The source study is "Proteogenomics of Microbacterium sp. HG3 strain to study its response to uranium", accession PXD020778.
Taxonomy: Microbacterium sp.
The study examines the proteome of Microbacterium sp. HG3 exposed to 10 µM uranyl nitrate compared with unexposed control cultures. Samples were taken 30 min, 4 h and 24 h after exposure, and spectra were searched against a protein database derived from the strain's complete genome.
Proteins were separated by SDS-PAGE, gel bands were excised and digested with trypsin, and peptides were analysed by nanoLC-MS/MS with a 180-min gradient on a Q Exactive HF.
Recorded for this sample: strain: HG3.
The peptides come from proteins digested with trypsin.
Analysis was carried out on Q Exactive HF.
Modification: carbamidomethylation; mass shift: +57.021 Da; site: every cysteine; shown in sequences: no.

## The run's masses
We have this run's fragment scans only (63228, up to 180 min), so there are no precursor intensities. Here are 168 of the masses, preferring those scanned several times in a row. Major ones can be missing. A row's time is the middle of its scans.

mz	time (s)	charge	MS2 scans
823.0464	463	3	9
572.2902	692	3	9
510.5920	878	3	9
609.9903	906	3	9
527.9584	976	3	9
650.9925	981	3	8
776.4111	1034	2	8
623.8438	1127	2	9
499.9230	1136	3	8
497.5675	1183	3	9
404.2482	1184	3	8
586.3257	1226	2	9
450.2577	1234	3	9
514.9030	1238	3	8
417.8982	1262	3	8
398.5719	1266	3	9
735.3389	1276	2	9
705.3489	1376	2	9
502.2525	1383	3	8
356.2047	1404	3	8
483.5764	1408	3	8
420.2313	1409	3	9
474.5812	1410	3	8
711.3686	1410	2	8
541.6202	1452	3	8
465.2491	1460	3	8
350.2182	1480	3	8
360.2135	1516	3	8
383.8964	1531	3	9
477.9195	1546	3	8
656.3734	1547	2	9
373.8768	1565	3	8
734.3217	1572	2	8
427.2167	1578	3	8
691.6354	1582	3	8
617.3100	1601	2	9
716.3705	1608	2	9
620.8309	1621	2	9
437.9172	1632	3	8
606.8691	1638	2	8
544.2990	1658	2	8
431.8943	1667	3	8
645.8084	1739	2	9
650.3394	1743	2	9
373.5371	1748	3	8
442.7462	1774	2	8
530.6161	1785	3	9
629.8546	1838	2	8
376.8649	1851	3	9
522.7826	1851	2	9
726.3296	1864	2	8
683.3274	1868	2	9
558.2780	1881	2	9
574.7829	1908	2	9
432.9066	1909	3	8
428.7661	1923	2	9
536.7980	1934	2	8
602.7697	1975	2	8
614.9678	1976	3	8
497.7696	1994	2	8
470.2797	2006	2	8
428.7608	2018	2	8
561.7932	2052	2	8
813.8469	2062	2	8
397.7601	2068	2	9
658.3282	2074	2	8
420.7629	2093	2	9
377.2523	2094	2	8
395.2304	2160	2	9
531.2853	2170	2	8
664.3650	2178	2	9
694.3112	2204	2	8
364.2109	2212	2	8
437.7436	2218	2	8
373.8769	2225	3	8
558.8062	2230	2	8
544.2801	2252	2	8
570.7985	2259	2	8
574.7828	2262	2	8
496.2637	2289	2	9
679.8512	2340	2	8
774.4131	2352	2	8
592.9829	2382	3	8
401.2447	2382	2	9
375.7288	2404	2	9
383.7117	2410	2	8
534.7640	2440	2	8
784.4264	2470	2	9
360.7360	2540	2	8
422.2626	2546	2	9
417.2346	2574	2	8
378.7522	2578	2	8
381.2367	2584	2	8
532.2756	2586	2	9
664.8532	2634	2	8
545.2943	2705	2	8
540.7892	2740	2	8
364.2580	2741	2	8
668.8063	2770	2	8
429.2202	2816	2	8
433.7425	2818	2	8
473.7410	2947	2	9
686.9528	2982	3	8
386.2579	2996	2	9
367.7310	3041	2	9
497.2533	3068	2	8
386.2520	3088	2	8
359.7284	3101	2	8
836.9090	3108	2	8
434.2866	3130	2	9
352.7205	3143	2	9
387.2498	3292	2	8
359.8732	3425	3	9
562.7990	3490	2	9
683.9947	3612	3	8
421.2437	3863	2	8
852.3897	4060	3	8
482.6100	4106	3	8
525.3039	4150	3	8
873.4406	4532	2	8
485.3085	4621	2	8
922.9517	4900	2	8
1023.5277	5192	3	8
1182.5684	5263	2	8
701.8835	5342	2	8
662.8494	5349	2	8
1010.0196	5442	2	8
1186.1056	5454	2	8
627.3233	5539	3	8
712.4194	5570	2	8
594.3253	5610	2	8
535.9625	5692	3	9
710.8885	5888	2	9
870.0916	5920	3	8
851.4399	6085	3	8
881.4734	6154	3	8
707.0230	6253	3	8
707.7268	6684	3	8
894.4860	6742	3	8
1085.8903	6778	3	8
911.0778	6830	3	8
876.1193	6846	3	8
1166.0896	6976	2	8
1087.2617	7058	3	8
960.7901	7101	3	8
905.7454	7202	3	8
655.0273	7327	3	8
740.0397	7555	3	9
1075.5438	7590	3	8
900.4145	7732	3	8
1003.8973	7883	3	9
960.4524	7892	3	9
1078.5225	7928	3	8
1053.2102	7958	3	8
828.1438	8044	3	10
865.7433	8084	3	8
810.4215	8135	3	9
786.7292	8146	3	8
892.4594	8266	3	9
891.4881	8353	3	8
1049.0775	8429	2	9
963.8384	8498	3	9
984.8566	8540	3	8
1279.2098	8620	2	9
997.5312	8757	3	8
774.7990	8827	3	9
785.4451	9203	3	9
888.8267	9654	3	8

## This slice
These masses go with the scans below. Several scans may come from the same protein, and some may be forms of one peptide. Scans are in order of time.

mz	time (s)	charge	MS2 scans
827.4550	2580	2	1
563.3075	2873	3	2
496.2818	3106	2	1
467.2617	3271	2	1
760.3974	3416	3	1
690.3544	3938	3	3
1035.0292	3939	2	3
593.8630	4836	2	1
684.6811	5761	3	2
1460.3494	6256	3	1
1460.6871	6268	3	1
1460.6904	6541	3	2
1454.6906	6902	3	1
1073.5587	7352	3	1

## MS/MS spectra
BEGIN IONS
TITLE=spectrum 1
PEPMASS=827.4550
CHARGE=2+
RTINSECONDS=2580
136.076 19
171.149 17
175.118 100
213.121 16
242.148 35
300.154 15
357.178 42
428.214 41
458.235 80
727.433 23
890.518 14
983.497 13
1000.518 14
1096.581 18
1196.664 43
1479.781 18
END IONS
Suggested sequence: LQDAIISGELRPGER (confidence 90%)
Annotated peaks: 175.118 -> y_1, 458.235 -> y_4, 1196.664 -> b_11, 357.178 -> b_3, 428.214 -> b_4, 242.148 -> b_2, 1096.581 -> y_10-NH3, 1479.781 -> b_14, 300.154 -> internal DAI, 1000.518 -> y_9, 983.497 -> y_9-NH3

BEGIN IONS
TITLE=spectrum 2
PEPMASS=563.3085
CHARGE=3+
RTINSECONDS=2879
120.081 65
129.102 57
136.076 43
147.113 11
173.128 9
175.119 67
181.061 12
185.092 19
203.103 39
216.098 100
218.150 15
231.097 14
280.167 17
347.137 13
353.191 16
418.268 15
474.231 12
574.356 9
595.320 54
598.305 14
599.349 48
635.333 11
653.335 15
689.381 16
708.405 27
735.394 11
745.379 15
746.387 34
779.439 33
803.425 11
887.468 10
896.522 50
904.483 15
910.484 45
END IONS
Suggested sequence: no reliable match

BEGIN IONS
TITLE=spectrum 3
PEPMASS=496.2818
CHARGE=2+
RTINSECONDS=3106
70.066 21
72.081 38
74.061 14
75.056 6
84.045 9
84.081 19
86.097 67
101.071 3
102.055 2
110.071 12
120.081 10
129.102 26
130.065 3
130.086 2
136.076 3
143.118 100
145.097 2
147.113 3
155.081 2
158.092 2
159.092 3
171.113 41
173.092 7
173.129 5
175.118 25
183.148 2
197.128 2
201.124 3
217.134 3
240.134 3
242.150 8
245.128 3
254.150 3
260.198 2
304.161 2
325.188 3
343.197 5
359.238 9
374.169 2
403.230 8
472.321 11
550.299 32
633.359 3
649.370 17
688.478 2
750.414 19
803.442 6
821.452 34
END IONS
Suggested sequence: GIATVFVER (confidence 99%)
From: Hemolysin family protein (NMQ05_07890, A0ACD4BAI9, Microbacterium maritypicum)
Annotated peaks: 143.118 -> a_2, 86.097 -> immonium L/I, 171.113 -> b_2, 72.081 -> immonium V, 821.452 -> y_7, 550.299 -> y_4, 175.118 -> y_1, 750.414 -> y_6, 649.370 -> y_5, 74.061 -> immonium T, 120.081 -> immonium F, 84.045 -> immonium E-H2O, 242.150 -> b_3, 403.230 -> y_3, 173.092 -> internal AT, 803.442 -> y_7-H2O, 343.197 -> b_4, 173.129 -> internal TV-CO, 201.124 -> internal TV, 325.188 -> y_5++, 145.097 -> internal AT-CO, 155.081 -> internal AT-H2O, 304.161 -> y_2, 158.092 -> y_1-NH3, 102.055 -> immonium E

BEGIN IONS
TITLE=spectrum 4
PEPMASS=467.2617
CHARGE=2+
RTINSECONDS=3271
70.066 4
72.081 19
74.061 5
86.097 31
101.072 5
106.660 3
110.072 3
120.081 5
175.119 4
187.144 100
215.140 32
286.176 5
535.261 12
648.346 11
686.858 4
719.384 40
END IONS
Suggested sequence: TLALSWSR (confidence 99%)
From: ATP-dependent helicase (NMQ05_11645, A0ACD4B2I9, Microbacterium maritypicum)
Annotated peaks: 187.144 -> a_2, 719.384 -> y_6, 215.140 -> b_2, 86.097 -> immonium L/I, 535.261 -> y_4, 648.346 -> y_5, 286.176 -> b_3, 74.061 -> a_1, 175.119 -> y_1

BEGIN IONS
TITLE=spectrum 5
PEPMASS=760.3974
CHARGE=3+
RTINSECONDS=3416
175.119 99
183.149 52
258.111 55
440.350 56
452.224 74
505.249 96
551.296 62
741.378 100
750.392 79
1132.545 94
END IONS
Suggested sequence: AATHAVAQPLSVYEVHVGSWR at M+1 (confidence 90%)
Annotated peaks: 741.378 -> y_6, 175.119 -> y_1, 505.249 -> y_4, 1132.545 -> y_9, 750.392 -> b_8, 452.224 -> b_5, 551.296 -> b_6

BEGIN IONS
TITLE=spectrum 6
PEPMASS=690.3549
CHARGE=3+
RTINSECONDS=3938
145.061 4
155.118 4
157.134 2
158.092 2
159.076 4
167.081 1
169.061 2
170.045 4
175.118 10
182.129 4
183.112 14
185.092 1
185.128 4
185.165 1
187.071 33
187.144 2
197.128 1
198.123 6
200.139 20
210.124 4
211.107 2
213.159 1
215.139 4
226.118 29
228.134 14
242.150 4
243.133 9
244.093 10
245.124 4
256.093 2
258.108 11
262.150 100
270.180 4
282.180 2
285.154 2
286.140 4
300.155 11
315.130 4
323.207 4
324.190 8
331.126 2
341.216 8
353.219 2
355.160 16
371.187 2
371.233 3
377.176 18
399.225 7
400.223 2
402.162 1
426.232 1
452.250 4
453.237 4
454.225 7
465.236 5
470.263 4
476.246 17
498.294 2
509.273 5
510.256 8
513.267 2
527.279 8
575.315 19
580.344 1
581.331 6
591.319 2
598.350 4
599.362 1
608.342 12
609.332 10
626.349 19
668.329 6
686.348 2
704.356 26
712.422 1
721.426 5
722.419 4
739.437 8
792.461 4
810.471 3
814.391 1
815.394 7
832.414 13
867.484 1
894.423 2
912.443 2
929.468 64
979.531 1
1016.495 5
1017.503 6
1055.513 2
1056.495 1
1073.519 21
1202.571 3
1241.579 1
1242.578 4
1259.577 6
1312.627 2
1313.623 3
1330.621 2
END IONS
Suggested sequence: QVLEGVIAGEGSPQEVVDSR (confidence 99%)
Annotated peaks: 262.150 -> y_2, 929.468 -> y_8, 187.071 -> internal EG, 226.118 -> internal PQ, 704.356 -> y_6, 1073.519 -> y_10, 200.139 -> a_2, 626.349 -> b_6, 575.315 -> y_5, 377.176 -> y_3, 476.246 -> y_4, 355.160 -> internal PQE, 228.134 -> b_2, 832.414 -> y_7, 608.342 -> b_6-H2O, 300.155 -> internal LEG, 258.108 -> internal QE, 175.118 -> y_1, 244.093 -> internal GEG, 243.133 -> internal LE, 510.256 -> b_5-NH3, 739.437 -> b_7, 324.190 -> b_3-NH3, 527.279 -> b_5, 341.216 -> b_3, 815.394 -> y_7-NH3, 399.225 -> internal VLEG, 454.225 -> internal PQEV, 1259.577 -> y_12, 1017.503 -> y_9 13C, 198.123 -> internal PQ-CO, 721.426 -> b_7-H2O, 509.273 -> b_5-H2O, 1016.495 -> y_9, 465.236 -> y_8++, 470.263 -> b_4, 145.061 -> internal GS, 598.350 -> a_6, 185.128 -> internal IA, 453.237 -> b_4-NH3, 286.140 -> internal EGV, 210.124 -> b_2-H2O, 159.076 -> internal EG-CO, 452.250 -> b_4-H2O, 242.150 -> internal IAG, 270.180 -> internal GVI, 245.124 -> y_2-NH3, 315.130 -> internal AGEG, 323.207 -> b_3-H2O, 792.461 -> b_8-H2O, 215.139 -> internal LE-CO, 810.471 -> b_8, 1202.571 -> y_11, 331.126 -> internal GEGS, 1330.621 -> y_13, 169.061 -> internal EG-H2O, 1055.513 -> y_10-H2O, 912.443 -> y_8-NH3, 158.092 -> y_1-NH3, 686.348 -> y_6-H2O, 211.107 -> b_2-NH3, 157.134 -> internal IA-CO, 1241.579 -> y_12-H2O, 213.159 -> internal VL, 867.484 -> b_9, 185.092 -> internal SP, 167.081 -> internal SP-H2O, 1056.495 -> y_10-NH3, 185.165 -> internal VL-CO

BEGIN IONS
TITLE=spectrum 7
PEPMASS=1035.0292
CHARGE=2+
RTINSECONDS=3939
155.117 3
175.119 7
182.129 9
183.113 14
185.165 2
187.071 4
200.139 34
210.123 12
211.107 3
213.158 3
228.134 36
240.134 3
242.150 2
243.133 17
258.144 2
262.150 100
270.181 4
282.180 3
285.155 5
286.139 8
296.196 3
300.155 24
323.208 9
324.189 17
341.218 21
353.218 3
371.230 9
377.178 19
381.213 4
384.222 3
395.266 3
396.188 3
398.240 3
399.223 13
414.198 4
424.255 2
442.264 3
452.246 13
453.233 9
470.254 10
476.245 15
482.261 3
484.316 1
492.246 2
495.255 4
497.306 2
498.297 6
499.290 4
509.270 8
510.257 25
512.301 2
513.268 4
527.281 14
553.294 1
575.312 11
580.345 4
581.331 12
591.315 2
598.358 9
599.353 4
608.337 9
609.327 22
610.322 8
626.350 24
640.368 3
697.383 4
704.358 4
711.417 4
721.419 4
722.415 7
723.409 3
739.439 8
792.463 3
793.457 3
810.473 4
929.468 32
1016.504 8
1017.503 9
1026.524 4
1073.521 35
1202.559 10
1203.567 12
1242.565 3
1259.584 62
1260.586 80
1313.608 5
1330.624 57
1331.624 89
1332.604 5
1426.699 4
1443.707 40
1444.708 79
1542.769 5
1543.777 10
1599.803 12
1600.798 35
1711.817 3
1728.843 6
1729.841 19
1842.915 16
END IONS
Same neutral mass as scan 6, at another charge and at about the same time. Shared peaks include scan 6's y_5, y_6, y_8, y_9, y_10, y_11, y_12 and y_13.
Suggested sequence: QVLEGVIAGEGSPQEVVDSR (confidence 99%)
Annotated peaks: 262.150 -> y_2, 1331.624 -> y_13 13C, 1260.586 -> y_12 13C, 1259.584 -> y_12, 1330.624 -> y_13, 1443.707 -> y_14, 228.134 -> b_2, 1073.521 -> y_10, 200.139 -> a_2, 929.468 -> y_8, 510.257 -> b_5-NH3, 300.155 -> internal LEG, 626.350 -> b_6, 609.327 -> b_6-NH3, 341.218 -> b_3, 377.178 -> y_3, 243.133 -> internal LE, 324.189 -> b_3-NH3, 476.245 -> y_4, 527.281 -> b_5, 399.223 -> internal VLEG, 452.246 -> b_4-H2O, 210.123 -> b_2-H2O, 1599.803 -> y_16, 1203.567 -> y_11 13C, 575.312 -> y_5, 1202.559 -> y_11, 598.358 -> a_6, 1017.503 -> y_9 13C, 453.233 -> b_4-NH3, 608.337 -> b_6-H2O, 323.208 -> b_3-H2O, 1016.504 -> y_9, 286.139 -> internal EGV, 739.439 -> b_7, 509.270 -> b_5-H2O, 175.119 -> y_1, 722.415 -> b_7-NH3, 1728.843 -> y_17, 1313.608 -> y_13-NH3, 1542.769 -> y_15, 704.358 -> y_6, 187.071 -> internal EG, 499.290 -> a_5, 810.473 -> b_8, 1026.524 -> precursor-NH3++, 721.419 -> b_7-H2O, 270.181 -> internal GVI, 1711.817 -> y_17-NH3, 1242.565 -> y_12-NH3, 213.158 -> internal VL, 792.463 -> b_8-H2O, 211.107 -> b_2-NH3, 242.150 -> internal IAG, 185.165 -> internal VL-CO, 553.294 -> internal PQEVV

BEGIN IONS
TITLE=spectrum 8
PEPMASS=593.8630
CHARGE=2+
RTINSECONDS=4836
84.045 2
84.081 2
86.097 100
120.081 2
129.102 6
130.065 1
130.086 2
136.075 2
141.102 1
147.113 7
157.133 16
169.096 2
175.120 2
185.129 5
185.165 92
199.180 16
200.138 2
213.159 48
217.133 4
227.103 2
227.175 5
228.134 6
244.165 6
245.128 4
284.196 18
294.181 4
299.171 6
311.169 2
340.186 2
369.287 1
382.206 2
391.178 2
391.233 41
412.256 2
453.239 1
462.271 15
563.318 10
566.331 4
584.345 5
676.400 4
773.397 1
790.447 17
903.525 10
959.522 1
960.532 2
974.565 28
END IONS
Suggested sequence: VIAINLTAPFK (confidence 99%)
From: SDR family NAD(P)-dependent oxidoreductase (F6W70_15795, A0AAD3ZX51, Microbacterium maritypicum)
Annotated peaks: 86.097 -> immonium L/I, 185.165 -> a_2, 213.159 -> b_2, 391.233 -> y_3, 974.565 -> y_9, 284.196 -> b_3, 790.447 -> y_7, 157.133 -> internal IA-CO, 462.271 -> y_4, 563.318 -> y_5, 903.525 -> y_8, 147.113 -> y_1, 299.171 -> internal AIN, 129.102 -> y_1-H2O, 228.134 -> internal IN, 185.129 -> internal IA, 676.400 -> y_6, 217.133 -> internal PF-CO, 245.128 -> internal PF, 294.181 -> y_2, 84.081 -> immonium K-NH3, 412.256 -> internal IAIN, 130.086 -> y_1-NH3, 120.081 -> immonium F, 169.096 -> internal AP, 200.138 -> internal IN-CO, 141.102 -> internal AP-CO

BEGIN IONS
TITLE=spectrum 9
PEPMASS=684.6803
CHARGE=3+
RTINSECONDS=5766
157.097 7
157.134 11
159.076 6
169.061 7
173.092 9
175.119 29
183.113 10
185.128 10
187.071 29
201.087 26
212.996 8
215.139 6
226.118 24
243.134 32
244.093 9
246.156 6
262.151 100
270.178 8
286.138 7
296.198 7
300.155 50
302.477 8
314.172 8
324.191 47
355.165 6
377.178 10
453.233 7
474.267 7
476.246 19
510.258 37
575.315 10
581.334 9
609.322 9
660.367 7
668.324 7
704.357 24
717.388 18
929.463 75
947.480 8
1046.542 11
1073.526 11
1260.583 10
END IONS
Compared with scan 6, the neutral mass is about 17.02 Da lighter. The peaks in common include that scan's y_1, y_2, y_3, y_4, y_5, y_6, y_8 and y_10. Shifted by that mass: that scan's b_3 to 324.191, b_4 to 453.233, b_5 to 510.258, b_6 to 609.322.
Suggested sequence: (pyro)-QVLEGVIAGEGSPQEVVDSR (confidence 99%)
Annotated peaks: 262.151 -> y_2, 929.463 -> y_8, 300.155 -> internal LEG, 324.191 -> b_3, 510.258 -> b_5, 243.134 -> internal LE, 175.119 -> y_1, 187.071 -> internal EG, 226.118 -> internal PQ, 704.357 -> y_6, 476.246 -> y_4, 1073.526 -> y_10, 157.134 -> internal IA-CO, 183.113 -> a_2, 575.315 -> y_5, 377.178 -> y_3, 185.128 -> internal IA, 244.093 -> internal GEG, 609.322 -> b_6, 314.172 -> internal VVD, 169.061 -> internal EG-H2O, 286.138 -> internal EGV, 296.198 -> a_3, 157.097 -> internal GV, 453.233 -> b_4, 668.324 -> internal PQEVVD, 215.139 -> internal LE-CO, 159.076 -> internal EG-CO

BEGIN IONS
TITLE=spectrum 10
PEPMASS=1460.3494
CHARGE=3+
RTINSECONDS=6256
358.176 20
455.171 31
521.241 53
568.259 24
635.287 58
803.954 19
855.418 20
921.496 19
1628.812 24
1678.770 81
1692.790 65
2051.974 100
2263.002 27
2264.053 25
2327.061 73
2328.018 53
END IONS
Suggested sequence: DAMHIPITDAQLEENPYLPPYYNPGPQDETIQYM(ox)LER at M+1 (confidence 55%)
Annotated peaks: 2051.974 -> b_18, 1678.770 -> b_15, 2327.061 -> y_19, 1692.790 -> y_14, 635.287 -> internal PPYYN, 521.241 -> internal PPYY, 455.171 -> b_4, 568.259 -> b_5, 358.176 -> internal PPY

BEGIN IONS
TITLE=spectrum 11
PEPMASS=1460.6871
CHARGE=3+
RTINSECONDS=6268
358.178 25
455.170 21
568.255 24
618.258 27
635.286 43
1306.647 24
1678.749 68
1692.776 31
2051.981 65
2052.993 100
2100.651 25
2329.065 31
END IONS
Suggested sequence: DAMHIPITDAQLEENPYLPPYYNPGPQDETIQYM(ox)LER at M+2 (confidence 55%)
Annotated peaks: 2052.993 -> b_18 13C, 1678.749 -> b_15, 2051.981 -> b_18, 635.286 -> internal PPYYN, 1692.776 -> y_14, 358.178 -> internal PPY, 1306.647 -> b_12, 568.255 -> b_5, 455.170 -> b_4

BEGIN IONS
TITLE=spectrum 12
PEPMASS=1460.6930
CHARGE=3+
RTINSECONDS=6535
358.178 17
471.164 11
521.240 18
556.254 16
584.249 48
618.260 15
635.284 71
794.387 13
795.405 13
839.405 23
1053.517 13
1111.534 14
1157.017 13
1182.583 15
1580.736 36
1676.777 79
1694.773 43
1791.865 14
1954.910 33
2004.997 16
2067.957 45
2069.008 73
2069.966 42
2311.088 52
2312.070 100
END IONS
Suggested sequence: DAM(ox)HIPITDAQLEENPYLPPYYNPGPQDETIQYMLER at M+2 (confidence 85%); else DAM(ox)HIPITDAQLEENPYLPPYYN(deam)PGPQDETIQYMLER at M+1 (confidence 5%)
Annotated peaks for the leading candidate: 1676.777 -> y_14, 635.284 -> internal PPYYN, 2311.088 -> y_19, 584.249 -> b_5, 2067.957 -> b_18, 1694.773 -> b_15, 1580.736 -> b_14, 1954.910 -> b_17, 839.405 -> y_6, 521.240 -> internal PPYY, 358.178 -> internal PPY, 556.254 -> a_5, 1182.583 -> y_9, 794.387 -> b_7, 471.164 -> b_4

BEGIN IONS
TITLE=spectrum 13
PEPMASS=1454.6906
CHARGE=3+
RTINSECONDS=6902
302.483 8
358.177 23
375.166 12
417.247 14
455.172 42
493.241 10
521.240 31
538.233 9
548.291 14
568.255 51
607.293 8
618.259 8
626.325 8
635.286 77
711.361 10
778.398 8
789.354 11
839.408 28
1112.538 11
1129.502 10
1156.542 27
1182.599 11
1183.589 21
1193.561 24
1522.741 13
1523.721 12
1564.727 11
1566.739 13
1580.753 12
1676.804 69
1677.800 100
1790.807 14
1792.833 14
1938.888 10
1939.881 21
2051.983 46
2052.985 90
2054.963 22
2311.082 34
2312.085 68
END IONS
Suggested sequence: DAMHIPITDAQLEENPYLPPYYNPGPQDETIQYMLER (confidence 90%)
Annotated peaks: 1677.800 -> y_14 13C, 2052.985 -> b_18 13C, 635.286 -> internal PPYYN, 1676.804 -> y_14, 2312.085 -> y_19 13C, 568.255 -> b_5, 2051.983 -> b_18, 455.172 -> b_4, 2311.082 -> y_19, 521.240 -> internal PPYY, 839.408 -> y_6, 1193.561 -> b_11, 358.177 -> internal PPY, 1939.881 -> b_17 13C, 417.247 -> y_3, 548.291 -> y_4, 1790.807 -> y_15, 1792.833 -> y_30++, 1522.741 -> y_12, 375.166 -> internal NPY, 1182.599 -> y_9, 1564.727 -> b_14, 1938.888 -> b_17, 711.361 -> y_5, 538.233 -> internal PYYN, 778.398 -> b_7

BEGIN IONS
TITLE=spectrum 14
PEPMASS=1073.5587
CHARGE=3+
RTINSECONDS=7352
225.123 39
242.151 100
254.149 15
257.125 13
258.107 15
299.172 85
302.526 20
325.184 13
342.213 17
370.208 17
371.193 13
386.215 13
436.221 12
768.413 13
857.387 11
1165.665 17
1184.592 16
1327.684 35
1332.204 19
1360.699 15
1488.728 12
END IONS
Suggested sequence: unassigned

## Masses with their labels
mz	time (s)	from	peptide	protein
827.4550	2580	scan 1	LQDAIISGELRPGER	-
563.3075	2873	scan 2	unlabelled	-
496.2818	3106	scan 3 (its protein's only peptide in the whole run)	GIATVFVER	Hemolysin family protein (A0ACD4BAI9) (rests on one peptide)
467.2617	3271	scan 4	TLALSWSR	ATP-dependent helicase (A0ACD4B2I9)
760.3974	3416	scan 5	AATHAVAQPLSVYEVHVGSWR at M+1	-
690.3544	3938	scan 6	QVLEGVIAGEGSPQEVVDSR	-
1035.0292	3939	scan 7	QVLEGVIAGEGSPQEVVDSR	-
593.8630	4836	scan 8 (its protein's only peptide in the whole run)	VIAINLTAPFK	SDR family NAD(P)-dependent oxidoreductase (A0AAD3ZX51) (rests on one peptide)
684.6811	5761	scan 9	(pyro)-QVLEGVIAGEGSPQEVVDSR	-
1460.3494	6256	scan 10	DAMHIPITDAQLEENPYLPPYYNPGPQDETIQYM(ox)LER at M+1 (uncertain)	-
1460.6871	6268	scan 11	DAMHIPITDAQLEENPYLPPYYNPGPQDETIQYM(ox)LER at M+2 (uncertain)	-
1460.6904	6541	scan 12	DAM(ox)HIPITDAQLEENPYLPPYYNPGPQDETIQYMLER at M+2	-
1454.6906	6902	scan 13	DAMHIPITDAQLEENPYLPPYYNPGPQDETIQYMLER	-
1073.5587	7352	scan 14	unlabelled	-